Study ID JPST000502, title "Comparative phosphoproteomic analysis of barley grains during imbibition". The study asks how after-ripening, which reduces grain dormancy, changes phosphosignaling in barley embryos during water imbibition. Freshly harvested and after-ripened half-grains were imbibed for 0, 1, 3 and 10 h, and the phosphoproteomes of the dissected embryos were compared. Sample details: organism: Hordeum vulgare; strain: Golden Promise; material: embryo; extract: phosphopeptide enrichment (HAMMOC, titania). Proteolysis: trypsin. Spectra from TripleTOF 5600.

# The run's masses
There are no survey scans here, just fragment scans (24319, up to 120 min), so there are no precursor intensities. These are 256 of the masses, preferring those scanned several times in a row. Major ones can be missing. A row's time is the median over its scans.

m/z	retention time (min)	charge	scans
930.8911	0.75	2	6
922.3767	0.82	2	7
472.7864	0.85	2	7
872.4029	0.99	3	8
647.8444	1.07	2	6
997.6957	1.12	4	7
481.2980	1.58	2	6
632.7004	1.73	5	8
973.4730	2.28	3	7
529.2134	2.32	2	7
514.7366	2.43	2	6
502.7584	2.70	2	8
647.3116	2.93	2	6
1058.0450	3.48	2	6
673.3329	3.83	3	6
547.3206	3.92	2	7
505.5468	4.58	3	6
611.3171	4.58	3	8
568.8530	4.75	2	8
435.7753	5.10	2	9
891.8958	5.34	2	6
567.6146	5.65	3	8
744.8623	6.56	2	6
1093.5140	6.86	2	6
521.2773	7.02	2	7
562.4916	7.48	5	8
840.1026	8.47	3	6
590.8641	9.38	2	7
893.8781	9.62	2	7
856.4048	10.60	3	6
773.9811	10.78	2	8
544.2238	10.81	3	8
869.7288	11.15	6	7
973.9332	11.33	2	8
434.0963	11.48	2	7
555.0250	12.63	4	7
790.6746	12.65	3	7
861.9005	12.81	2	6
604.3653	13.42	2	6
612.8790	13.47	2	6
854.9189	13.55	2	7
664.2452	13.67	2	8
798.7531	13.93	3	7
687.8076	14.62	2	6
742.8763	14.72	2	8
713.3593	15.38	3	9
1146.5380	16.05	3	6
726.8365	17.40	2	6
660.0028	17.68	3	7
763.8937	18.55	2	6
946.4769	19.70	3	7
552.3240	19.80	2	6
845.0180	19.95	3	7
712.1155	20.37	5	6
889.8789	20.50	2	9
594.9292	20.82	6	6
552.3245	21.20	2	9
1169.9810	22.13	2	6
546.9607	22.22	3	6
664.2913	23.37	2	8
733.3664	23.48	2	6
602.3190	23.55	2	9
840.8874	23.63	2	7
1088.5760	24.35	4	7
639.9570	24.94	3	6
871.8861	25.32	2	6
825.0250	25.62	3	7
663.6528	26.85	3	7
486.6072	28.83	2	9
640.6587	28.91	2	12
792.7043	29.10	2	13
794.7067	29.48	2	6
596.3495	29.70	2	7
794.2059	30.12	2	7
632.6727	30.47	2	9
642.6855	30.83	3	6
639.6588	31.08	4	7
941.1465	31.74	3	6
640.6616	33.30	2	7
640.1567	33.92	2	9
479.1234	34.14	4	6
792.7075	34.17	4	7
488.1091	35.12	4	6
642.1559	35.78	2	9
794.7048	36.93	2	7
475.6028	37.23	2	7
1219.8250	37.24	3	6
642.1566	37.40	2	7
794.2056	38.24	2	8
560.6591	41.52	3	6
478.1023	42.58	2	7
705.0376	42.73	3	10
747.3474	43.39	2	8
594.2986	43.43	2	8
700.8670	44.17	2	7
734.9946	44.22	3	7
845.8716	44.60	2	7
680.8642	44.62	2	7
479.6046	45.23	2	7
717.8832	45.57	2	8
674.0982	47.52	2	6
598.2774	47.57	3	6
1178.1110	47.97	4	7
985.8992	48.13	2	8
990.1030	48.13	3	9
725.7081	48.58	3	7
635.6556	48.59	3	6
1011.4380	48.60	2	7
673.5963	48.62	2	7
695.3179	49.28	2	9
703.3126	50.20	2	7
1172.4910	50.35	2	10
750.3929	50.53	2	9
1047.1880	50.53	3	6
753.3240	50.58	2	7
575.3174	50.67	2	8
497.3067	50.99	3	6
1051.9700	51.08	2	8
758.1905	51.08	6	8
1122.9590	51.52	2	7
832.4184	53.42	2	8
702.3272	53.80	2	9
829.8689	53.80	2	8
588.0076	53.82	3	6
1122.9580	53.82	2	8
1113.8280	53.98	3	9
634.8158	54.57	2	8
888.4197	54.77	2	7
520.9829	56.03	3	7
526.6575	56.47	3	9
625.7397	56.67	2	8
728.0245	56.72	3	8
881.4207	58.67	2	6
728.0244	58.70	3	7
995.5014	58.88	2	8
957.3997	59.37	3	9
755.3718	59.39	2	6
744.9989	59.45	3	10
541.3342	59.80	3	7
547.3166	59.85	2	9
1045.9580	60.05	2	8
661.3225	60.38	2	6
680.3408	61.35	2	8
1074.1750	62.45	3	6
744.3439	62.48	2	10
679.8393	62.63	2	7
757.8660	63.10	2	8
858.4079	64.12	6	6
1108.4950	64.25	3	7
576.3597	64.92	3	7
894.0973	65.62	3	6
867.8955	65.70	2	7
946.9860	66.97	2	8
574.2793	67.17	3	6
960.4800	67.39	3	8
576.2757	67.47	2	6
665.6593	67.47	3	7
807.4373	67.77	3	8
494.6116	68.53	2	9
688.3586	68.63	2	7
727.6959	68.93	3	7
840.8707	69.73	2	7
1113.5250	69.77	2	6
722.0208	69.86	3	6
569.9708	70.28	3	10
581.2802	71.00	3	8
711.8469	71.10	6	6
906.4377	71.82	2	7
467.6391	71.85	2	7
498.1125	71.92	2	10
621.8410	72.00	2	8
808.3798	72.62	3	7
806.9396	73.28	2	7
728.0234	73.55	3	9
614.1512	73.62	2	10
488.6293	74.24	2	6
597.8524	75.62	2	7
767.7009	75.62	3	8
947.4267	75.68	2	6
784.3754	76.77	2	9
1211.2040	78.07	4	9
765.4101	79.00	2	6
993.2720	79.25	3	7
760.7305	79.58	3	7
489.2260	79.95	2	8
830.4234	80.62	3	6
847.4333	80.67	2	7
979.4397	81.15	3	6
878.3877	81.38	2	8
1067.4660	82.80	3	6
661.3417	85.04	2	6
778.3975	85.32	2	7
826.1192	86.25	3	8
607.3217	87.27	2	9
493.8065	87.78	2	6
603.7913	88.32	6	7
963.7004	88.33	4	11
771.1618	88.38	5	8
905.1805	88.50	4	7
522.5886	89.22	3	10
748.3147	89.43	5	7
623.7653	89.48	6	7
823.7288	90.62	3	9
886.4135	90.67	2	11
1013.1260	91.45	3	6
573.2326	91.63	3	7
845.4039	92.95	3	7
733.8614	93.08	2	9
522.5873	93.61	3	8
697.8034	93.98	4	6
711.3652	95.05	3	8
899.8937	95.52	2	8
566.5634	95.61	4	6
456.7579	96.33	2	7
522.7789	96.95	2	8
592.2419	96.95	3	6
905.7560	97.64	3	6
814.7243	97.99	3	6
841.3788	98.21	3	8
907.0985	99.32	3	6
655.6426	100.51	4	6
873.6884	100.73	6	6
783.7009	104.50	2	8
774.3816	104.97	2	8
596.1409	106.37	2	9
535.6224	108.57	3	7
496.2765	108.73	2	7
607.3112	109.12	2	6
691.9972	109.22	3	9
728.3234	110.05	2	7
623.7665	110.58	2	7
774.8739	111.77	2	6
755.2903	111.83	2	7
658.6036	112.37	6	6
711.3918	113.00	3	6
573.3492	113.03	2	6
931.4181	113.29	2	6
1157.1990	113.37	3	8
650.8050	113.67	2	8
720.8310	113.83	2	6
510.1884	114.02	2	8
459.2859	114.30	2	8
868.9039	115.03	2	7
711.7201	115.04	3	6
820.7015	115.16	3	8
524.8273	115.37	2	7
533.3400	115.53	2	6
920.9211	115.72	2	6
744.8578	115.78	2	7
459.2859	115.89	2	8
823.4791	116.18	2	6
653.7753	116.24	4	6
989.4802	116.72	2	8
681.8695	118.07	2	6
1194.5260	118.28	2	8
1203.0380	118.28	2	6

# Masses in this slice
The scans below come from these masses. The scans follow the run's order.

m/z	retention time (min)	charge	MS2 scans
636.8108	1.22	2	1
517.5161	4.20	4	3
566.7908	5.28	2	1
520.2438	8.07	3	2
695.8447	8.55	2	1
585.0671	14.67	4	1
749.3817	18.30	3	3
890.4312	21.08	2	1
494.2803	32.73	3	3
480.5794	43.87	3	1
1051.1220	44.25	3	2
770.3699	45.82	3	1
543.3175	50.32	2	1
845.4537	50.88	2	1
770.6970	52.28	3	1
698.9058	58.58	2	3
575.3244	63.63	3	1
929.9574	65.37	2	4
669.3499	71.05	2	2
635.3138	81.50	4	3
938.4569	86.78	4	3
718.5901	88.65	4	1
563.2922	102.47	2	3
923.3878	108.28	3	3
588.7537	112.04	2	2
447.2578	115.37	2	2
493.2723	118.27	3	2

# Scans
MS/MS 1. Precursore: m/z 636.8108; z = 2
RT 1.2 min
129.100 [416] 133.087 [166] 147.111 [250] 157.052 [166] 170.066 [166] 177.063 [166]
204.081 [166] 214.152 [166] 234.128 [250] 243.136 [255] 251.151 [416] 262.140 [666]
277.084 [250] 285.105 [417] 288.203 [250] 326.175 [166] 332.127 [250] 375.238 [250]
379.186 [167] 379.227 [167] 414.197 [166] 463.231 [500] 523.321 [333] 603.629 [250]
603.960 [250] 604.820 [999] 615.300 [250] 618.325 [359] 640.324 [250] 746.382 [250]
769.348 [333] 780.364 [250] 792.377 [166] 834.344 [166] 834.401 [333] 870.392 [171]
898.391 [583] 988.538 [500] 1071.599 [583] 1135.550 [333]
Potential peptides:
  HM(+15.99)EIIEEIDK (0.99)
Fragment assignments: [(262.14, "y2"), (898.39, "b7"), (988.54, "y8"), (463.23, "b4-CH4SO"), (285.11, "b2"), (129.10, "y1-H2O"), (769.35, "b6"), (834.40, "b7-CH4SO"), (1135.55, "y9"), (147.11, "y1"), (615.30, "y5-H2O"), (640.32, "b5"), (746.38, "y6")]

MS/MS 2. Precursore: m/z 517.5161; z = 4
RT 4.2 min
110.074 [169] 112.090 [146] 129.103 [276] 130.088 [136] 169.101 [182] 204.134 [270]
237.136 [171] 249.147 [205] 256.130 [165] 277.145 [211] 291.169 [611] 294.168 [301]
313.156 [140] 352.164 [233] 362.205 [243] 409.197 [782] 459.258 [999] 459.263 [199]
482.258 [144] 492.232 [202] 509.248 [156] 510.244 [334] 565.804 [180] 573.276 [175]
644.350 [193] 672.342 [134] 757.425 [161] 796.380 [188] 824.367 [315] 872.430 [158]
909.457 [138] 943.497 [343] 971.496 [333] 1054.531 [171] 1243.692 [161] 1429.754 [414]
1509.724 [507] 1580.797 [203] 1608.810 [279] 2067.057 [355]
Potential peptides:
  RHDTQGELPRDFGVPASGK (0.99)
Fragment assignments: [(459.26, "y5"), (409.20, "b3"), (291.17, "y3"), (1509.72, "b13"), (1429.75, "y14"), (2067.06, "precursor"), (510.24, "b4"), (824.37, "b7"), (294.17, "b2"), (1608.81, "b14"), (129.10, "y1-H2O"), (204.13, "y2"), (362.21, "y4"), (277.15, "b2-NH3"), (1580.80, "a14"), (492.23, "b4-H2O"), (796.38, "b14-NH3^2"), (565.80, "y11^2"), (110.07, "imm(H)"), (256.13, "int(PAS)"), (1243.69, "y12"), (509.25, "b9-NH3^2"), (313.16, "b8^3"), (130.09, "y1-NH3")]

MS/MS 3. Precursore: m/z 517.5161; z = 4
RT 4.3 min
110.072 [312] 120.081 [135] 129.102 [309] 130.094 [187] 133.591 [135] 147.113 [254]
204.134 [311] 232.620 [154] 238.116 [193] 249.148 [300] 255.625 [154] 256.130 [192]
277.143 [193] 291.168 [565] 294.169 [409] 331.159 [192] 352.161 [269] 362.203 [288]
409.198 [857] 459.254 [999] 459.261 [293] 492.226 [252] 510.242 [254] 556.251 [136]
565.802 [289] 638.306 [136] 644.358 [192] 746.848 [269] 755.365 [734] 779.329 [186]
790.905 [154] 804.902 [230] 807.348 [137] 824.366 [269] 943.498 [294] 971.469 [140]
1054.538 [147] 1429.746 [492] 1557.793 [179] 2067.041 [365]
The same precursor as scan 2 and at about the same time. The peaks in common include scan 2's b4, b7, y2, y3, y4, y5, y11^2 and y14.
Potential peptides:
  RHDTQGELPRDFGVPASGK (0.99)
Fragment assignments: [(459.25, "y5"), (409.20, "b3"), (755.37, "b13^2"), (291.17, "y3"), (1429.75, "y14"), (294.17, "b2"), (2067.04, "precursor"), (110.07, "imm(H)"), (204.13, "y2"), (129.10, "y1-H2O"), (565.80, "y11^2"), (362.20, "y4"), (746.85, "b13-NH3^2"), (824.37, "b7"), (510.24, "b4"), (147.11, "y1"), (492.23, "b4-H2O"), (804.90, "b14^2"), (277.14, "b2-NH3"), (256.13, "int(PAS)"), (1557.79, "y15"), (255.63, "b4^2"), (807.35, "b7-NH3"), (638.31, "b5"), (120.08, "imm(F)")]

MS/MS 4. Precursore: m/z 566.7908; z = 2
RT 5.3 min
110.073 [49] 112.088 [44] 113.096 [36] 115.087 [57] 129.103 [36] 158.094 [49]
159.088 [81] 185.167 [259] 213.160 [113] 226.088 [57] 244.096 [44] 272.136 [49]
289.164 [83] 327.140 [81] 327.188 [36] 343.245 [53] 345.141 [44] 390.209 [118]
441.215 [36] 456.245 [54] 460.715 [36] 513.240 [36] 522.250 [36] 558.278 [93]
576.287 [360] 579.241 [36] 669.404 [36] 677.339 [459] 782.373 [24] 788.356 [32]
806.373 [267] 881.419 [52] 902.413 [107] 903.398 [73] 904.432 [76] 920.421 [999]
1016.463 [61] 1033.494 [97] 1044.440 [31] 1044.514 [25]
Potential peptides:
  VLNETWTGGR (0.99)
Fragment assignments: [(920.42, "y8"), (677.34, "y6"), (576.29, "y5"), (806.37, "y7"), (185.17, "a2"), (390.21, "y4"), (213.16, "b2"), (902.41, "y8-H2O"), (558.28, "precursor-NH3^2"), (289.16, "y3"), (903.40, "y8-NH3"), (456.25, "b4"), (158.09, "y1-NH3"), (272.14, "y3-NH3"), (112.09, "imm(R-NH3)"), (345.14, "int(NET)"), (460.72, "y8^2")]

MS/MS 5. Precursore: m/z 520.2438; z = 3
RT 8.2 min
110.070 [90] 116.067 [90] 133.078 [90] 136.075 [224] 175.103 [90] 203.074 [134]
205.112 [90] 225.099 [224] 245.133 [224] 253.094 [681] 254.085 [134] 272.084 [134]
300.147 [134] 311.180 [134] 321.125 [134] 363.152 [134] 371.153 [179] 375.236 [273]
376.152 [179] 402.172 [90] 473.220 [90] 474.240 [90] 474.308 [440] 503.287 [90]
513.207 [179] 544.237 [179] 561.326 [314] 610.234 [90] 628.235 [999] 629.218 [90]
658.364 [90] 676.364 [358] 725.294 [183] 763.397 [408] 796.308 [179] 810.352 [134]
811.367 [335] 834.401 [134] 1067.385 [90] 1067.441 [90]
Potential peptides:
  DHPYDPASDSVLSR (0.99)
Fragment assignments: [(628.24, "b5"), (253.09, "b2"), (474.31, "y4"), (763.40, "y7"), (676.36, "y6"), (561.33, "y5"), (375.24, "y3"), (136.08, "imm(Y)"), (225.10, "a2"), (725.29, "b6"), (376.15, "int(PYD)"), (513.21, "b4"), (363.15, "b6^2"), (110.07, "imm(H)"), (610.23, "b5-H2O"), (658.36, "y6-H2O"), (1067.39, "b10-H2O")]

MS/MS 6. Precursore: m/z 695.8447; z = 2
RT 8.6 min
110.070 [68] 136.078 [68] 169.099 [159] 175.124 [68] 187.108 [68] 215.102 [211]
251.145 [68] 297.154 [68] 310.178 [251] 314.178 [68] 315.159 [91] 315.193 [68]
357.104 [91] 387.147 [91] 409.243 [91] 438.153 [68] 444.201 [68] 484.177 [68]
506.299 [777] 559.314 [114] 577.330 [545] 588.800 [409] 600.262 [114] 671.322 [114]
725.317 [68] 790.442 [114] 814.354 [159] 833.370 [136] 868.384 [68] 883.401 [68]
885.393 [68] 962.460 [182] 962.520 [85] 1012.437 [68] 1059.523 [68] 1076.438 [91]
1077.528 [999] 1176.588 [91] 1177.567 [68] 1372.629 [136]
Potential peptides:
  VDVN(+0.98)GDNVAPVYK (0.95)
Fragment assignments: [(1077.53, "y10"), (506.30, "y4"), (577.33, "y5"), (588.80, "y11^2"), (310.18, "y2"), (215.10, "b2"), (169.10, "int(AP)"), (814.35, "b8"), (790.44, "y7"), (409.24, "y3"), (1176.59, "y11"), (1059.52, "y10-H2O"), (136.08, "imm(Y)"), (187.11, "a2"), (868.38, "b9-NH3"), (885.39, "b9")]

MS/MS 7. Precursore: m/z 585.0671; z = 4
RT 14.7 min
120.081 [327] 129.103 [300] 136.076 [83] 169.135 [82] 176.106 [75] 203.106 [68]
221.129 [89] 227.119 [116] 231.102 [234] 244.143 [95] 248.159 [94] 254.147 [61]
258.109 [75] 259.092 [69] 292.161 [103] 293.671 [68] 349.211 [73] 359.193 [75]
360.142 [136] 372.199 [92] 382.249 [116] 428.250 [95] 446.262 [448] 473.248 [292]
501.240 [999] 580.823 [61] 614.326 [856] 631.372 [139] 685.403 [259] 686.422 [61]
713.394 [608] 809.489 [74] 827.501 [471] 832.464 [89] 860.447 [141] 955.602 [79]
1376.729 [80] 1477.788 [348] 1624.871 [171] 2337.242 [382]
Potential peptides:
  SRQELVFTEEYKPVGKPTTK (0.99)
Fragment assignments: [(501.24, "b4"), (614.33, "b5"), (713.39, "b6"), (827.50, "y8"), (446.26, "y4"), (2337.24, "precursor"), (1477.79, "y13"), (120.08, "imm(F)"), (129.10, "y1-H2O"), (473.25, "a4"), (685.40, "a6"), (1624.87, "y14"), (860.45, "b7"), (631.37, "y6"), (360.14, "int(TEE)"), (244.14, "b2"), (428.25, "y4-H2O"), (248.16, "y2"), (372.20, "b3"), (832.46, "a7"), (136.08, "imm(Y)"), (1376.73, "y12"), (955.60, "y9"), (258.11, "int(QE)"), (809.49, "y8-H2O"), (349.21, "y3"), (259.09, "int(EE)")]

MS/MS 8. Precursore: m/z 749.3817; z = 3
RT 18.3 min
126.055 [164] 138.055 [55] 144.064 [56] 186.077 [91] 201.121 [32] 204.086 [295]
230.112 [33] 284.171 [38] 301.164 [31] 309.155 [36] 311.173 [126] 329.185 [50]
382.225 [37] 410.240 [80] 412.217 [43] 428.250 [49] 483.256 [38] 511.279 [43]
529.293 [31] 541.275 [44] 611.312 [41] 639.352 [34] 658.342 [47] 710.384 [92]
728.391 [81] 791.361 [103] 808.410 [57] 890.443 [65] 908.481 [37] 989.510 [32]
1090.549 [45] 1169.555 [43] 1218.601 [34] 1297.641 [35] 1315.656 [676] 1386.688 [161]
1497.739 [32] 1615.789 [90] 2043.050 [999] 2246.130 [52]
Potential peptides:
  GAVTVTQAPGATVVSYQEHK and O-linked sugar of composition HexNAc1 (+203.079 Da), position not fixed by the fragments (0.90)
Fragment assignments: [(2043.05, "Y0"), (1315.66, "y12"), (204.09, "HexNAc"), (1386.69, "y13"), (311.17, "b4-H2O"), (791.36, "y6"), (710.38, "b8-H2O"), (186.08, "HexNAc-H2O"), (1615.79, "y15"), (728.39, "b8"), (410.24, "b5-H2O"), (890.44, "y7"), (808.41, "y15^2"), (144.06, "HexNAc fragment"), (138.06, "HexNAc fragment"), (2246.13, "Y1"), (329.19, "b4"), (428.25, "b5"), (658.34, "y12^2"), (1090.55, "y9"), (541.28, "y4"), (511.28, "b6-H2O"), (284.17, "y2"), (908.48, "y17^2"), (1297.64, "y12-H2O"), (639.35, "b7-H2O"), (1218.60, "y11"), (230.11, "int(TQ)"), (989.51, "y8"), (1497.74, "y14-NH3"), (201.12, "int(VT)"), (529.29, "b6")]

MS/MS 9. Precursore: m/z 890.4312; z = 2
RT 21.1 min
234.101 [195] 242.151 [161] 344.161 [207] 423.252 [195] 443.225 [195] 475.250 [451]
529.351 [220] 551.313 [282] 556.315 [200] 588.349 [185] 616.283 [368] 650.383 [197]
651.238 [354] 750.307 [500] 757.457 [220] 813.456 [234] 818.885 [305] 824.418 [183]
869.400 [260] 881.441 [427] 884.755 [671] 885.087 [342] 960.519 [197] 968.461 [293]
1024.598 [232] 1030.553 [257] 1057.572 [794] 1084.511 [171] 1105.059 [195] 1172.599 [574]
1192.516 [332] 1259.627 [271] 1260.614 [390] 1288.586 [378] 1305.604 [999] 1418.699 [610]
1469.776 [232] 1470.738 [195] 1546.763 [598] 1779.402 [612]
Potential peptides:
  DYADWVSNQLILQTN (0.90)
Fragment assignments: [(1305.60, "b11"), (1418.70, "b12"), (1546.76, "b13"), (750.31, "b6"), (475.25, "y4"), (1288.59, "b11-NH3"), (651.24, "b5"), (1192.52, "b10"), (1030.55, "y9"), (344.16, "y3-H2O"), (443.23, "int(SNQL)")]

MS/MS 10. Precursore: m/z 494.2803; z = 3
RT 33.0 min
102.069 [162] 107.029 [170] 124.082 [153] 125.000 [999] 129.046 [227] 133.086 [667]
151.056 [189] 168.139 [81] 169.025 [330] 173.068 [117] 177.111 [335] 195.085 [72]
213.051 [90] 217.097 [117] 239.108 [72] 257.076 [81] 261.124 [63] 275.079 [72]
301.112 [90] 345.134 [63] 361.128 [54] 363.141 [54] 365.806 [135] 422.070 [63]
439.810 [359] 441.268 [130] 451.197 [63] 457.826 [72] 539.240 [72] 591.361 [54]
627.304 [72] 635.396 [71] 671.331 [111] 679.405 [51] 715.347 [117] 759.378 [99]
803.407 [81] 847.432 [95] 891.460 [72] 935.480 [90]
Potential peptides: not identified

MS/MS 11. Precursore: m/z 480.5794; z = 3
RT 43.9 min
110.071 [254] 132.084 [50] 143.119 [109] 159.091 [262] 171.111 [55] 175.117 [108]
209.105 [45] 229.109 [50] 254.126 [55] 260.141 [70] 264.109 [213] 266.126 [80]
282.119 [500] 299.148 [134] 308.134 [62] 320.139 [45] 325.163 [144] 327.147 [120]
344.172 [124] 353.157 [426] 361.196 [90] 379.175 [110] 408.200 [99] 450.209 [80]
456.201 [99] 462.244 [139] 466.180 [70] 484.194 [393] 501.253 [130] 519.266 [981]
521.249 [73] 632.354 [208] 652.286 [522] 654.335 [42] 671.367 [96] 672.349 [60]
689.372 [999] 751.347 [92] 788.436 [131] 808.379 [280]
Potential peptides:
  SGHAMPAVGLGTWR (0.99)
Fragment assignments: [(689.37, "y6"), (519.27, "y4"), (652.29, "b7"), (282.12, "b3"), (353.16, "b4"), (484.19, "b5"), (808.38, "b9"), (159.09, "imm(W)"), (110.07, "imm(H)"), (264.11, "b3-H2O"), (632.35, "y5"), (325.16, "a4"), (462.24, "y3"), (788.44, "y7"), (501.25, "y4-H2O"), (344.17, "y2-NH3"), (143.12, "int(AV-CO)"), (175.12, "y1"), (456.20, "a5"), (671.37, "y6-H2O"), (751.35, "b8"), (361.20, "y2"), (266.13, "int(GHA)"), (260.14, "y4^2"), (466.18, "b5-H2O"), (672.35, "y6-NH3"), (171.11, "int(AV)"), (254.13, "a3"), (209.11, "int(HA)")]

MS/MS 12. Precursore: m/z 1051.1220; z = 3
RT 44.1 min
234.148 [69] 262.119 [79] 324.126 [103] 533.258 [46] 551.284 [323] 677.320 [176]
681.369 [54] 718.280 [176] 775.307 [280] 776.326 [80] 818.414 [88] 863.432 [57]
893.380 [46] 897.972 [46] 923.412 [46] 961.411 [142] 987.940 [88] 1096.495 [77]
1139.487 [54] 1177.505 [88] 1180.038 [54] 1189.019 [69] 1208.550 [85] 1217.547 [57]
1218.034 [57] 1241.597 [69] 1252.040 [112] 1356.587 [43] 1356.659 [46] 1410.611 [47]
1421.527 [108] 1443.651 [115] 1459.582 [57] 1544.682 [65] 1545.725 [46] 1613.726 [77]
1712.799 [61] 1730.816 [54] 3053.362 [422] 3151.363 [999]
Potential peptides:
  FNATVERPYYDSTSVDESESVGS(+79.97)PGYSK (0.99)
Fragment assignments: [(551.28, "y5"), (775.31, "y7"), (677.32, "y7-H3PO4"), (718.28, "y6"), (961.41, "y9"), (1443.65, "b12"), (1252.04, "b23-H3PO4^2"), (1421.53, "y13"), (818.41, "b7"), (987.94, "b17^2"), (1208.55, "y12-H3PO4"), (262.12, "b2"), (1613.73, "b14-H2O"), (234.15, "y2"), (1189.02, "b21^2"), (1241.60, "b10"), (1544.68, "b13"), (1712.80, "b15-H2O"), (863.43, "y9-H3PO4"), (1217.55, "b22^2"), (1459.58, "b26^2"), (1730.82, "b15"), (1180.04, "b21-H2O^2"), (1139.49, "b20^2"), (1410.61, "b26-H3PO4^2"), (923.41, "b16^2")]

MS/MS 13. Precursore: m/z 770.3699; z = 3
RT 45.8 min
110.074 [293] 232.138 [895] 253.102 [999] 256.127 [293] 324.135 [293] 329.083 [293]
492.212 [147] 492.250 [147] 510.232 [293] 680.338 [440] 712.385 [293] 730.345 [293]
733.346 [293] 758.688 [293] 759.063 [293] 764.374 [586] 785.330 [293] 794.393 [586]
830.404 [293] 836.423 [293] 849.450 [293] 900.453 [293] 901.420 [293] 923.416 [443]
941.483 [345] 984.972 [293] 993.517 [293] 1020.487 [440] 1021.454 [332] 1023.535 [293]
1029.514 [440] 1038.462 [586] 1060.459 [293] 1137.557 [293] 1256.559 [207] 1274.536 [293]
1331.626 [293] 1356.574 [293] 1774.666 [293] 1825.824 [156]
Potential peptides:
  DHASVQINIGHVDENGLYDGR (0.90)
Fragment assignments: [(232.14, "y2"), (764.37, "precursor-H2O^3"), (794.39, "y7"), (1038.46, "y9"), (923.42, "y8"), (680.34, "y6"), (1020.49, "y19-NH3^2"), (941.48, "y17-NH3^2"), (1021.45, "y9-NH3"), (110.07, "imm(H)"), (324.14, "b3"), (510.23, "b5"), (836.42, "y15^2"), (900.45, "b17^2"), (984.97, "y18-NH3^2"), (993.52, "y18^2"), (1331.63, "y12"), (1256.56, "y11-H2O"), (492.21, "b5-H2O")]

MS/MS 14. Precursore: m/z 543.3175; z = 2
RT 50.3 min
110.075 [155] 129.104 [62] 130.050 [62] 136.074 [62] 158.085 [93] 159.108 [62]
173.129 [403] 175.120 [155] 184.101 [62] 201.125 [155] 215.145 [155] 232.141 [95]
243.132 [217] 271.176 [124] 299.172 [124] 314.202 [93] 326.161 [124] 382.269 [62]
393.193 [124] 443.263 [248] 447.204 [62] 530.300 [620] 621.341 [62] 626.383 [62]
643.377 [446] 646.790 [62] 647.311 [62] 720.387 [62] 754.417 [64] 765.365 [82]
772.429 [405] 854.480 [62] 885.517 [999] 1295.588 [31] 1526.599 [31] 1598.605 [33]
Potential peptides:
  TVLELGAGIGR (0.99)
Fragment assignments: [(885.52, "y9"), (530.30, "y6"), (643.38, "y7"), (772.43, "y8"), (173.13, "a2"), (443.26, "y9^2"), (243.13, "int(LE)"), (175.12, "y1"), (201.13, "b2"), (299.17, "int(LGAG)"), (232.14, "y2"), (314.20, "b3"), (754.42, "y8-H2O")]

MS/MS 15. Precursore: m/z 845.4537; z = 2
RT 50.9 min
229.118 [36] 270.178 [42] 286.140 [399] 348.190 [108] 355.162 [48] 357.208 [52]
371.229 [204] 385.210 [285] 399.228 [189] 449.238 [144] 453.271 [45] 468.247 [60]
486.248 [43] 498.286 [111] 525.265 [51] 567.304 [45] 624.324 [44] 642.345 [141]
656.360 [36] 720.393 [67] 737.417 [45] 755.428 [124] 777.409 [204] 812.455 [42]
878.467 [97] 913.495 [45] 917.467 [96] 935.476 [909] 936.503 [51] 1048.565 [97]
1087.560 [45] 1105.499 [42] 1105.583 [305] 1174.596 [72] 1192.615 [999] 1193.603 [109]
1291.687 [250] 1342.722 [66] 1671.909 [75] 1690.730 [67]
Potential peptides:
  IDGLVSGIGTGGTITGSGK (0.99)
Fragment assignments: [(1192.62, "y14"), (935.48, "y11"), (286.14, "b3"), (1105.58, "y13"), (385.21, "int(DGLV)"), (1291.69, "y15"), (371.23, "a4"), (777.41, "y9"), (399.23, "b4"), (449.24, "y5"), (642.35, "b7"), (755.43, "b8"), (498.29, "b5"), (348.19, "y4"), (1048.57, "y12"), (878.47, "y10"), (917.47, "y11-H2O"), (1174.60, "y14-H2O"), (720.39, "y8"), (1342.72, "b15"), (468.25, "y11^2"), (1087.56, "y13-H2O"), (737.42, "b8-H2O"), (913.50, "b10"), (567.30, "b6-H2O"), (624.32, "b7-H2O"), (812.46, "b9"), (229.12, "b2")]

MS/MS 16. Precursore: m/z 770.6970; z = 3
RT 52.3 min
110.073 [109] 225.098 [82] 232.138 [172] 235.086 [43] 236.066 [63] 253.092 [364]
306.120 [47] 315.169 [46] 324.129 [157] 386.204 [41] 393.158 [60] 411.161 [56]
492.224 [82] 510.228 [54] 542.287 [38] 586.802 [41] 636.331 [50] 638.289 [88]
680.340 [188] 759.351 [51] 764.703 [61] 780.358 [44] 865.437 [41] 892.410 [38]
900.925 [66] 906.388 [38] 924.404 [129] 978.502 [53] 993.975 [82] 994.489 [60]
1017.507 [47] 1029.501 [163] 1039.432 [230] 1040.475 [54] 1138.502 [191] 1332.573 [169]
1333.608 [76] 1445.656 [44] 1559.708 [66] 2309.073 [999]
Relative to scan 13, this peptide measures about 0.98 Da heavier. Recurring here: scan 13's b3, b5, y2 and y6. Shifted by that mass, divided by the ion's charge: scan 13's b17^2 to 900.93, y8 to 924.40, y9 to 1039.43.
Potential peptides:
  DHASVQINIGHVDEN(+0.98)GLYDGR (0.98)
Fragment assignments: [(253.09, "b2"), (1039.43, "y9"), (1138.50, "y10"), (680.34, "y6"), (232.14, "y2"), (1332.57, "y12"), (1029.50, "y19^2"), (324.13, "b3"), (924.40, "y8"), (110.07, "imm(H)"), (638.29, "b6"), (993.98, "y18^2"), (225.10, "a2"), (492.22, "b5-H2O"), (900.93, "b17^2"), (1559.71, "y14"), (764.70, "precursor-H2O^3"), (393.16, "b4-H2O"), (411.16, "b4"), (510.23, "b5"), (978.50, "b9"), (636.33, "b12^2"), (306.12, "b3-H2O"), (1017.51, "b10-H2O"), (1445.66, "y13"), (780.36, "y14^2"), (235.09, "b2-H2O"), (386.20, "int(ASVQ)"), (586.80, "b11^2"), (892.41, "b17-NH3^2"), (906.39, "y8-H2O")]

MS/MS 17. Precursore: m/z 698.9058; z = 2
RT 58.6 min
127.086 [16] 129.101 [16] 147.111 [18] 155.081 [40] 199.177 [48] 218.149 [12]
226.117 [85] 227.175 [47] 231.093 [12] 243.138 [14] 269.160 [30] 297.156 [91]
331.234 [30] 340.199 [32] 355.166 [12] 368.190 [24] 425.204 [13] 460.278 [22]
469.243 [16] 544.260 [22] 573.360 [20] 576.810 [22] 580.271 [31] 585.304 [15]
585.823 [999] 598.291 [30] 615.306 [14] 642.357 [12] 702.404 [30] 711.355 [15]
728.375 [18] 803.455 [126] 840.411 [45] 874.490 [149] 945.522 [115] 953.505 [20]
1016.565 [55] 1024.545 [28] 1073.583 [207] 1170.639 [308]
Potential peptides:
  IIPGAAATEIELAK (0.99)
Fragment assignments: [(585.82, "y12^2"), (1170.64, "y12"), (1073.58, "y11"), (874.49, "y8"), (803.46, "y7"), (945.52, "y9"), (297.16, "int(PGAA)"), (226.12, "int(PGA)"), (1016.57, "y10"), (199.18, "a2"), (227.18, "b2"), (155.08, "int(PG)"), (702.40, "y6"), (331.23, "y3"), (368.19, "int(PGAAA)"), (460.28, "y4"), (576.81, "y12-H2O^2"), (573.36, "y5"), (147.11, "y1"), (127.09, "int(PG-CO)"), (129.10, "y1-H2O"), (469.24, "int(PGAAAT)"), (642.36, "y13^2"), (218.15, "y2")]

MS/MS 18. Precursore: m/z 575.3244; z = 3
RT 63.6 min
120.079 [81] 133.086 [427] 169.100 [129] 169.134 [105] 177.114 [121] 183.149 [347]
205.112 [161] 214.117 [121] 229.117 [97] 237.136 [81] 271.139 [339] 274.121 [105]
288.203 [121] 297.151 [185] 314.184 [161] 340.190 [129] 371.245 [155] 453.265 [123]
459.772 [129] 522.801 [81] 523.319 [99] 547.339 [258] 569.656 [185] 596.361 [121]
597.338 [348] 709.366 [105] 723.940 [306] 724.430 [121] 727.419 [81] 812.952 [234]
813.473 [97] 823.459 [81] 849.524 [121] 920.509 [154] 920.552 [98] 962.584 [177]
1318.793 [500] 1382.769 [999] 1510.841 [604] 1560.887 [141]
Potential peptides:
  VNGAPIELIRPEM(+15.99)LR (0.85)
Fragment assignments: [(1382.77, "y11"), (1510.84, "y13"), (597.34, "y5-CH4SO"), (271.14, "b3"), (812.95, "y14^2"), (569.66, "precursor-NH3^3"), (1560.89, "y14-CH4SO"), (214.12, "b2"), (288.20, "y2"), (523.32, "b10-H2O^2"), (727.42, "y12^2")]

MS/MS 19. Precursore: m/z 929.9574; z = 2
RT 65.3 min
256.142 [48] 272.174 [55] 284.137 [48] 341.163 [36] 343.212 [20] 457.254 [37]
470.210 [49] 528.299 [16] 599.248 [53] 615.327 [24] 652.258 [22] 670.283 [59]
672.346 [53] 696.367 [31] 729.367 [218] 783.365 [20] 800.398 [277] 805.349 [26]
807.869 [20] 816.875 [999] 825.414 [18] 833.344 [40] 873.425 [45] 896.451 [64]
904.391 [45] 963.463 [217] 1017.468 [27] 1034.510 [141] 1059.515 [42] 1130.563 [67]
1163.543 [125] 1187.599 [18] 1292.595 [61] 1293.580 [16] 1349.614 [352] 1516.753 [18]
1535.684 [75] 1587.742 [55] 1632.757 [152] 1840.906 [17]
Potential peptides:
  ILPWGEEAYAGGSANAPR (0.99)
Fragment assignments: [(816.88, "y16^2"), (1349.61, "y14"), (800.40, "y9"), (729.37, "y8"), (963.46, "y10"), (1632.76, "y16"), (1034.51, "y11"), (1163.54, "y12"), (1535.68, "y15"), (1130.56, "b10"), (896.45, "b8"), (1292.60, "y13"), (670.28, "int(PWGEEA)"), (1587.74, "b16"), (272.17, "y2"), (599.25, "int(PWGEE)"), (672.35, "y7"), (873.43, "y17^2"), (1059.52, "b9"), (457.25, "y4"), (341.16, "int(PWG)"), (696.37, "b6"), (1017.47, "y11-NH3"), (615.33, "y6"), (343.21, "y3"), (783.37, "y9-NH3"), (807.87, "y16-H2O^2"), (825.41, "b7"), (528.30, "y5")]

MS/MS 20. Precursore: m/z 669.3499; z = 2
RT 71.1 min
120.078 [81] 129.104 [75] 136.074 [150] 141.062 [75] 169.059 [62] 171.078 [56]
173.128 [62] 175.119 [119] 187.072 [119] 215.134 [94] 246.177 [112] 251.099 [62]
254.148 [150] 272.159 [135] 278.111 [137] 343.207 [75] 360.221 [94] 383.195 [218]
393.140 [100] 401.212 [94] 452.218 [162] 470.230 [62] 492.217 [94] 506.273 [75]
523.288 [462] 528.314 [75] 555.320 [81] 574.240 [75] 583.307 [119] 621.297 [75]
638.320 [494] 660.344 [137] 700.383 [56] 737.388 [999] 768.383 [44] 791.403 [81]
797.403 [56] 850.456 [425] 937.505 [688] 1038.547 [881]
Potential peptides:
  EGLTSLVDYNVK (0.99)
Fragment assignments: [(737.39, "y6"), (1038.55, "y9"), (937.51, "y8"), (638.32, "y5"), (523.29, "y4"), (850.46, "y7"), (383.20, "b4-H2O"), (136.07, "imm(Y)"), (278.11, "int(YN)"), (660.34, "precursor-H2O^2"), (272.16, "a3"), (187.07, "b2"), (583.31, "b6-H2O"), (246.18, "y2"), (393.14, "int(DYN)"), (360.22, "y3"), (621.30, "y5-NH3"), (129.10, "y1-H2O"), (169.06, "b2-H2O"), (470.23, "b5-H2O"), (700.38, "b7"), (797.40, "b8-H2O")]

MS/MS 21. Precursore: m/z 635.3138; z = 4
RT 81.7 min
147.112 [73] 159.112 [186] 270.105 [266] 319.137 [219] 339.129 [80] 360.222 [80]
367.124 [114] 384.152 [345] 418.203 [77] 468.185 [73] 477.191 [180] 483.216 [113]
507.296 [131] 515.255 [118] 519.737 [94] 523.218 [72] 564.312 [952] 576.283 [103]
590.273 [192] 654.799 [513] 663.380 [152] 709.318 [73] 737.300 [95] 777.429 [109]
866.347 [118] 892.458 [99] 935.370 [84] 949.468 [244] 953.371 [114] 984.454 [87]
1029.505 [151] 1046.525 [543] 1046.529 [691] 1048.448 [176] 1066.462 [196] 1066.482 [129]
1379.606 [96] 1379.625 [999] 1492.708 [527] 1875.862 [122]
Potential peptides:
  SVEM(+15.99)HHESLLEALPGDNVGFNVK (0.99)
Fragment assignments: [(1379.63, "b12"), (564.31, "y5"), (1046.53, "y10"), (1492.71, "b13"), (654.80, "b11^2"), (384.15, "int(PGDN)"), (949.47, "y9"), (319.14, "int(GFN)"), (1066.46, "b9"), (590.27, "b10^2"), (159.11, "a2"), (477.19, "b8^2"), (1048.45, "b9-H2O"), (663.38, "y6"), (1029.51, "y10-NH3"), (507.30, "y4"), (1875.86, "b17"), (866.35, "b7"), (515.26, "y10-NH3^2"), (953.37, "b8"), (483.22, "int(PGDNV)"), (777.43, "y7"), (892.46, "y8"), (737.30, "b6"), (935.37, "b8-H2O"), (360.22, "y3"), (468.19, "b8-H2O^2"), (147.11, "y1")]

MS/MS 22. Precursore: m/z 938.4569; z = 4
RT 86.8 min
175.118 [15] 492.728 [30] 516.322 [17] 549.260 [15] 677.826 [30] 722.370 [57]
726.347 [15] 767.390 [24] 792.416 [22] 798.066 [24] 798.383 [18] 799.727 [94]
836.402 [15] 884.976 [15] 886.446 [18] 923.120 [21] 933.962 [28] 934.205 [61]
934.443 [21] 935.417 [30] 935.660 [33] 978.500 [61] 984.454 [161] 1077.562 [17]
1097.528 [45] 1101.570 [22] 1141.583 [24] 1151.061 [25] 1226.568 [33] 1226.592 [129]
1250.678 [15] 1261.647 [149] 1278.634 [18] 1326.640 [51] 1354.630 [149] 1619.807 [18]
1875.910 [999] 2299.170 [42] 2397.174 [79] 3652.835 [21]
Potential peptides:
  PRPAAGGDFDIEQPPVHTPSPRS(+79.97)PSVGEFELVER (0.45)
  PRPAAGGDFDIEQPPVHTPS(+79.97)PRSPSVGEFELVER (0.30)
  PRPAAGGDFDIEQPPVHT(+79.97)PSPRSPSVGEFELVER (0.15)
The peaks do not settle the modification site.
Fragment assignments, assuming the first: [(1875.91, "precursor^2"), (984.45, "b10"), (1261.65, "y11"), (1354.63, "b13"), (1226.59, "b12"), (799.73, "y21^3"), (2397.17, "y21"), (978.50, "y8"), (934.21, "precursor-NH3^4"), (722.37, "b8"), (1326.64, "a13"), (1097.53, "b11"), (2299.17, "y21-H3PO4"), (492.73, "b10^2"), (677.83, "b13^2"), (933.96, "precursor-H2O^4"), (1101.57, "y20-H3PO4^2"), (792.42, "y6"), (934.44, "b18-H2O^2"), (923.12, "y24^3"), (1278.63, "y23-H3PO4^2"), (1077.56, "y9"), (516.32, "y4"), (175.12, "y1"), (726.35, "b14^2")]

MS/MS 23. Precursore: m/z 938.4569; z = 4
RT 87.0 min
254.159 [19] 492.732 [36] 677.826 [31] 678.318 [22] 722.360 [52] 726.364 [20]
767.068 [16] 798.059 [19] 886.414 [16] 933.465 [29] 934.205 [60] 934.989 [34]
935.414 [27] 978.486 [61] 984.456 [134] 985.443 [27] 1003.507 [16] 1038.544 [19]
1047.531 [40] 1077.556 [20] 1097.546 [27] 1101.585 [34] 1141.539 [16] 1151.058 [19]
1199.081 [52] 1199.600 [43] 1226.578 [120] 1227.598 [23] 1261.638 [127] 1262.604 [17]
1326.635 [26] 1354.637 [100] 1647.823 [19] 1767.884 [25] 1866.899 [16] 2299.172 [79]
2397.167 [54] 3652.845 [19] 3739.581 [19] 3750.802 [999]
Potential peptides:
  PRPAAGGDFDIEQPPVHTPSPRS(+79.97)PSVGEFELVER (0.45)
  PRPAAGGDFDIEQPPVHTPS(+79.97)PRSPSVGEFELVER (0.30)
  PRPAAGGDFDIEQPPVHT(+79.97)PSPRSPSVGEFELVER (0.10)
The peaks do not settle the modification site.
Fragment assignments, assuming the first: [(3750.80, "precursor"), (984.46, "b10"), (1261.64, "y11"), (1226.58, "b12"), (1354.64, "b13"), (2299.17, "y21-H3PO4"), (978.49, "y8"), (934.21, "precursor-NH3^4"), (2397.17, "y21"), (722.36, "b8"), (1199.08, "y21^2"), (492.73, "b10^2"), (934.99, "y17-H3PO4^2"), (1101.59, "y20-H3PO4^2"), (677.83, "b13^2"), (1097.55, "b11"), (1767.88, "y16-H3PO4"), (726.36, "b14^2"), (1077.56, "y9"), (254.16, "b2"), (1647.82, "b16"), (1003.51, "y18-H3PO4^2"), (1141.54, "y20-H2O^2")]

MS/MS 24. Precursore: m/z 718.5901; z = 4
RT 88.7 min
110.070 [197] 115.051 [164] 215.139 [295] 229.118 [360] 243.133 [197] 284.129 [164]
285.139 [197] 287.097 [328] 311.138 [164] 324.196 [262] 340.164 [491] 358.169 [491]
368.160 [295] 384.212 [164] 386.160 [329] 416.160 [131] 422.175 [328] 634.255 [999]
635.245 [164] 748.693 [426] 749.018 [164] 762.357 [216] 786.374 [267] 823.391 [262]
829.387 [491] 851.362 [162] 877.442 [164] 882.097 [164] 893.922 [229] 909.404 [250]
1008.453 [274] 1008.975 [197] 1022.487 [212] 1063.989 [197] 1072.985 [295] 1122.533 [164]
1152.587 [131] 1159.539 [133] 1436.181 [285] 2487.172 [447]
Potential peptides:
  GGDGVELVETEGEGHVFHLFKPDC(+57.02)DK (0.99)
Fragment assignments: [(634.26, "y5"), (358.17, "a5"), (829.39, "y21^3"), (748.69, "y19^3"), (229.12, "int(VE)"), (386.16, "b5"), (287.10, "b4"), (422.18, "y3"), (215.14, "int(EL-CO)"), (368.16, "b5-H2O"), (1072.99, "y18^2"), (1008.45, "y17^2"), (786.37, "y20^3"), (909.40, "y7"), (762.36, "y6"), (1022.49, "y8"), (110.07, "imm(H)"), (243.13, "int(EL)"), (1063.99, "y18-H2O^2"), (115.05, "b2"), (1122.53, "y19^2"), (1159.54, "y9")]

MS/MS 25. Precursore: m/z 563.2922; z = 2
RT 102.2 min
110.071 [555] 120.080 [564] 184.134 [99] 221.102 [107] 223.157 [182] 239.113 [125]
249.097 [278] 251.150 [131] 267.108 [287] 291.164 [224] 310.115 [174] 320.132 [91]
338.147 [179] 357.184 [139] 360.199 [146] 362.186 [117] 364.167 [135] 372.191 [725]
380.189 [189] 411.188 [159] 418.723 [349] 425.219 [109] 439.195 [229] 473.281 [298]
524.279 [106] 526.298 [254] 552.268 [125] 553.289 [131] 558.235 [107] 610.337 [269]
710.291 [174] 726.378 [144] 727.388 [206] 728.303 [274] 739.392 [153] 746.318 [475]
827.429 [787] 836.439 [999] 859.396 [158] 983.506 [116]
Potential peptides:
  AAFPEHLQGR (0.99)
Fragment assignments: [(836.44, "y7"), (120.08, "imm(F)"), (110.07, "imm(H)"), (418.72, "y7^2"), (473.28, "y4"), (610.34, "y5"), (739.39, "y6"), (360.20, "y3"), (983.51, "y8")]
Probably mixed in: FGDHTSTITAEHIEK [z=3] - y4 526.30, b5 558.24, y6 726.38, y7 827.43, b8 859.40

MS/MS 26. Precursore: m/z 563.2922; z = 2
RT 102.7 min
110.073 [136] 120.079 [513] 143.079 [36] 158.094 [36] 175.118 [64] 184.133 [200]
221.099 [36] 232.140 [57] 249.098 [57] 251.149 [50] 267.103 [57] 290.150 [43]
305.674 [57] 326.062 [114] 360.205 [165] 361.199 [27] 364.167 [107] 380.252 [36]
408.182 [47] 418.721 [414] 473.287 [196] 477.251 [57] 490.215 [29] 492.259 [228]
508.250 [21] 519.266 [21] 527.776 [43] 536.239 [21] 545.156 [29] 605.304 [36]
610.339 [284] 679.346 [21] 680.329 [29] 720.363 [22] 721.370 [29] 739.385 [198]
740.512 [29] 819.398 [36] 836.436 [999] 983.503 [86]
The same precursor as scan 25 and at about the same time. Shared peaks include scan 25's y4, y5, y6, y7, y7^2 and y8.
Potential peptides:
  AAFPEHLQGR (0.99)
Fragment assignments: [(836.44, "y7"), (120.08, "imm(F)"), (418.72, "y7^2"), (610.34, "y5"), (492.26, "y8^2"), (739.39, "y6"), (473.29, "y4"), (110.07, "imm(H)"), (983.50, "y8"), (175.12, "y1"), (232.14, "y2"), (305.67, "y5^2"), (251.15, "int(HL)"), (290.15, "b3"), (527.78, "y9^2"), (143.08, "b2"), (158.09, "y1-NH3"), (605.30, "int(PEHLQ)"), (721.37, "y6-H2O"), (508.25, "int(EHLQ)"), (519.27, "y9-NH3^2")]

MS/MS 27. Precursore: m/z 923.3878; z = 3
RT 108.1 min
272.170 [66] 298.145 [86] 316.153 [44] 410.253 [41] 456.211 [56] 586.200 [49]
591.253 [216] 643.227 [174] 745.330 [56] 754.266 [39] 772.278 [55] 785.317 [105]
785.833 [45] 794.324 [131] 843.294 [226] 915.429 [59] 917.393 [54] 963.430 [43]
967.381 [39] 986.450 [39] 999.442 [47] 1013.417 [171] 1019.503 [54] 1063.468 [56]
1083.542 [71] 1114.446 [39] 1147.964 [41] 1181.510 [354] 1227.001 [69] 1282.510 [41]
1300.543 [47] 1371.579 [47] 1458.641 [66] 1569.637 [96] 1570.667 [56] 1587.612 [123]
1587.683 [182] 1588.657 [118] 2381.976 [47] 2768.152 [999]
Potential peptides:
  ESVASGGSSAHNSEASEPAGLAEGM(+15.99)S(+79.97)PR (0.90)
Fragment assignments: [(2768.15, "precursor"), (1181.51, "y11"), (843.29, "y7"), (591.25, "y11^2"), (1587.68, "b17"), (643.23, "y5"), (1013.42, "y9"), (794.32, "b17^2"), (785.32, "b17-H2O^2"), (1569.64, "b17-H2O"), (298.15, "b3-H2O"), (1083.54, "y11-H3PO4"), (1227.00, "y25^2"), (272.17, "y2"), (915.43, "y9-H3PO4"), (1063.47, "b23^2"), (745.33, "y7-H3PO4"), (456.21, "b5-H2O"), (772.28, "y6"), (917.39, "precursor-H2O^3"), (586.20, "y4"), (1371.58, "b15"), (1300.54, "b14"), (2381.98, "y24"), (316.15, "b3"), (963.43, "b21^2"), (1147.96, "y23^2"), (1282.51, "b14-H2O"), (754.27, "y6-H2O")]

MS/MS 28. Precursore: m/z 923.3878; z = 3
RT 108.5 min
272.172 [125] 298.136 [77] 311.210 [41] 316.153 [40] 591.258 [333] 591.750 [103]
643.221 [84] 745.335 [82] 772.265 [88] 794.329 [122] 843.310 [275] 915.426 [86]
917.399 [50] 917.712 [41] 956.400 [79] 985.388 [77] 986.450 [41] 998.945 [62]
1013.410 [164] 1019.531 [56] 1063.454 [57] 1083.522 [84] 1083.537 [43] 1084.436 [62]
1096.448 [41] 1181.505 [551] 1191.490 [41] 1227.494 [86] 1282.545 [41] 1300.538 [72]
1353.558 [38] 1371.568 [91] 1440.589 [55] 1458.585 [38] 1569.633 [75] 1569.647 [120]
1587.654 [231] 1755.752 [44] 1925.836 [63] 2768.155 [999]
The same precursor as scan 27 and at about the same time. The peaks in common include that scan's b23^2, y2, y5, y6, y7, y9, y11 and y11^2.
Potential peptides:
  ESVASGGSSAHNSEASEPAGLAEGM(+15.99)S(+79.97)PR (0.90)
Fragment assignments: [(2768.16, "precursor"), (1181.51, "y11"), (591.26, "y11^2"), (843.31, "y7"), (1587.65, "b17"), (1013.41, "y9"), (272.17, "y2"), (794.33, "b17^2"), (1569.65, "b17-H2O"), (1371.57, "b15"), (772.27, "y6"), (915.43, "y9-H3PO4"), (1083.52, "y11-H3PO4"), (643.22, "y5"), (745.34, "y7-H3PO4"), (956.40, "y8"), (298.14, "b3-H2O"), (1300.54, "b14"), (1925.84, "b21"), (1084.44, "y10"), (998.95, "b22^2"), (1063.45, "b23^2"), (1440.59, "b16-H2O"), (917.40, "precursor-H2O^3"), (1755.75, "b19"), (917.71, "precursor-NH3^3"), (1191.49, "y24^2"), (1282.55, "b14-H2O"), (316.15, "b3"), (1458.59, "b16"), (1353.56, "b15-H2O")]

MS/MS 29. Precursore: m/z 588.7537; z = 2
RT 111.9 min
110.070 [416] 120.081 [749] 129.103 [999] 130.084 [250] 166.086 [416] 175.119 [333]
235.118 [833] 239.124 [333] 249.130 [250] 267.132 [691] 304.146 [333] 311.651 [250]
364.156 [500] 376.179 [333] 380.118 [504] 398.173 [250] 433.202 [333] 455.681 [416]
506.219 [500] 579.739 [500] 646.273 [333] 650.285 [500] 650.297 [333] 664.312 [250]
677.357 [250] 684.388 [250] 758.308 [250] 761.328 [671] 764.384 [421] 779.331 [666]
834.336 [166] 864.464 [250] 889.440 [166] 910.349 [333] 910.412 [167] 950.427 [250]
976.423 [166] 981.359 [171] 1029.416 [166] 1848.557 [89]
Potential peptides:
  DGDKPHEMTF (0.99)
Fragment assignments: [(235.12, "int(PH)"), (120.08, "imm(F)"), (267.13, "y2"), (761.33, "y6"), (779.33, "b7"), (506.22, "b9^2"), (579.74, "precursor-H2O^2"), (650.29, "b6"), (110.07, "imm(H)"), (166.09, "y1"), (455.68, "b8^2"), (646.27, "y5-H2O"), (398.17, "y3")]

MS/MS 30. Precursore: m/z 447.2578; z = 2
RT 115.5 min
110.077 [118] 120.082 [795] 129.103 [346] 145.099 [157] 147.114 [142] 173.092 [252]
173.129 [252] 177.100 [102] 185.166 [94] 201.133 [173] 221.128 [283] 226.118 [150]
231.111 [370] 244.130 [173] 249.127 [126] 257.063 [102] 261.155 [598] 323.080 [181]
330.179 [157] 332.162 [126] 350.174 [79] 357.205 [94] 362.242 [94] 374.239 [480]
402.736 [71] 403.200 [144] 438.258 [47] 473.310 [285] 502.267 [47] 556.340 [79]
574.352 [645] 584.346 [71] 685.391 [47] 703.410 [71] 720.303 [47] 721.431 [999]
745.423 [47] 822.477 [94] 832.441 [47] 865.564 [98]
Potential peptides:
  ATFTVINK (0.99)
Fragment assignments: [(721.43, "y6"), (120.08, "imm(F)"), (574.35, "y5"), (261.16, "y2"), (374.24, "y3"), (129.10, "y1-H2O"), (473.31, "y4"), (173.09, "b2"), (244.13, "y2-NH3"), (145.10, "a2"), (403.20, "b4-H2O"), (147.11, "y1"), (332.16, "int(TFT-H2O)"), (822.48, "y7"), (350.17, "int(TFT)"), (556.34, "y5-H2O"), (402.74, "y7-H2O^2"), (703.41, "y6-H2O"), (438.26, "precursor-H2O^2"), (502.27, "b5-H2O")]

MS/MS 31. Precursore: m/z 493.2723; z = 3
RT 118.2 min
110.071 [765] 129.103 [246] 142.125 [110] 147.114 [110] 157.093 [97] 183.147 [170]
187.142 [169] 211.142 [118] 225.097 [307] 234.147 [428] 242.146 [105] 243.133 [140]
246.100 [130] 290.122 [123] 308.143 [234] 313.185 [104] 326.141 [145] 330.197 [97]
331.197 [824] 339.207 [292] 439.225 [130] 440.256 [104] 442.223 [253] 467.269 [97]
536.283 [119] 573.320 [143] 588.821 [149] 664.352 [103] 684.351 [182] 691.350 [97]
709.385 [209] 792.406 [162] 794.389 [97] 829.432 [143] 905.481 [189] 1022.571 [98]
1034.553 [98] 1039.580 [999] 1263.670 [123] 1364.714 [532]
Potential peptides:
  ITSHPLQQLEPSK (0.99)
Fragment assignments: [(1039.58, "y9"), (331.20, "y3"), (110.07, "imm(H)"), (1364.71, "y12"), (234.15, "y2"), (225.10, "int(SH)"), (442.22, "y4-H2O"), (129.10, "y1-H2O"), (709.39, "int(PLQQLE)"), (905.48, "b8"), (684.35, "y6-NH3"), (187.14, "a2"), (588.82, "y10^2"), (573.32, "y5"), (829.43, "y7"), (243.13, "int(LE)"), (439.23, "b4"), (1263.67, "y11"), (536.28, "b5"), (211.14, "int(PL)"), (147.11, "y1"), (313.19, "y3-H2O")]

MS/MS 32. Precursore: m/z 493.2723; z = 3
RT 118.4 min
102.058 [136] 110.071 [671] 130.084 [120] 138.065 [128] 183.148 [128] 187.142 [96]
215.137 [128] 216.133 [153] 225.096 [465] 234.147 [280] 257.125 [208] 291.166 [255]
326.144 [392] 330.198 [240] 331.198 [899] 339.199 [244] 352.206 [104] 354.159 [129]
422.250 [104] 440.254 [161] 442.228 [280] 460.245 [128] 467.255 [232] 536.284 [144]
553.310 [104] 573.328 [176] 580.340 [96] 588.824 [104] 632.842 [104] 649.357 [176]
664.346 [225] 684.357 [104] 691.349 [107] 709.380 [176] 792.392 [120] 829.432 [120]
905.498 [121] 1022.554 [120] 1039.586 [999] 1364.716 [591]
The same precursor as scan 31 and at about the same time. Recurring here: scan 31's b8, y2, y3, y5, y7, y9, y10^2 and y12.
Potential peptides:
  ITSHPLQQLEPSK (0.99)
Fragment assignments: [(1039.59, "y9"), (331.20, "y3"), (110.07, "imm(H)"), (1364.72, "y12"), (326.14, "int(TSH)"), (234.15, "y2"), (442.23, "y4-H2O"), (257.13, "int(QQ)"), (573.33, "y5"), (649.36, "b6"), (216.13, "y2-H2O"), (536.28, "b5"), (215.14, "b2"), (460.25, "y4"), (905.50, "b8"), (130.08, "y1-NH3"), (829.43, "y7"), (1022.55, "y9-NH3"), (588.82, "y10^2"), (684.36, "y6-NH3"), (187.14, "a2")]

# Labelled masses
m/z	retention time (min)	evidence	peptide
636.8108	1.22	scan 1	HM(+15.99)EIIEEIDK
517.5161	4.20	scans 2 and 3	RHDTQGELPRDFGVPASGK
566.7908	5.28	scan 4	VLNETWTGGR
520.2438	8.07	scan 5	DHPYDPASDSVLSR
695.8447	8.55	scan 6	VDVN(+0.98)GDNVAPVYK
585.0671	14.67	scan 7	SRQELVFTEEYKPVGKPTTK
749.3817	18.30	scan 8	GAVTVTQAPGATVVSYQEHK with O-linked sugar of composition HexNAc1 (+203.079 Da); the site is not settled
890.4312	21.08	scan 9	DYADWVSNQLILQTN
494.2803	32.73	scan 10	unassigned
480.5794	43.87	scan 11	SGHAMPAVGLGTWR
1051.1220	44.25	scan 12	FNATVERPYYDSTSVDESESVGS(+79.97)PGYSK
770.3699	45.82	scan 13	DHASVQINIGHVDENGLYDGR
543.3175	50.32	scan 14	TVLELGAGIGR
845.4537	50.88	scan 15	IDGLVSGIGTGGTITGSGK
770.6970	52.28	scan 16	DHASVQINIGHVDEN(+0.98)GLYDGR
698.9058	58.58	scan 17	IIPGAAATEIELAK
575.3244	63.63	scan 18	VNGAPIELIRPEM(+15.99)LR
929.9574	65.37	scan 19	ILPWGEEAYAGGSANAPR
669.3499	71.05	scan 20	EGLTSLVDYNVK
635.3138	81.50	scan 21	SVEM(+15.99)HHESLLEALPGDNVGFNVK
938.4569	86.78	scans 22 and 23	PRPAAGGDFDIEQPPVHTPSPRS(+79.97)PSVGEFELVER (site uncertain)
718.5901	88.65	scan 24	GGDGVELVETEGEGHVFHLFKPDC(+57.02)DK
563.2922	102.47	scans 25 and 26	AAFPEHLQGR
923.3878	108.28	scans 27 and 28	ESVASGGSSAHNSEASEPAGLAEGM(+15.99)S(+79.97)PR
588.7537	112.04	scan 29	DGDKPHEMTF
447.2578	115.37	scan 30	ATFTVINK
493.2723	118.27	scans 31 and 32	ITSHPLQQLEPSK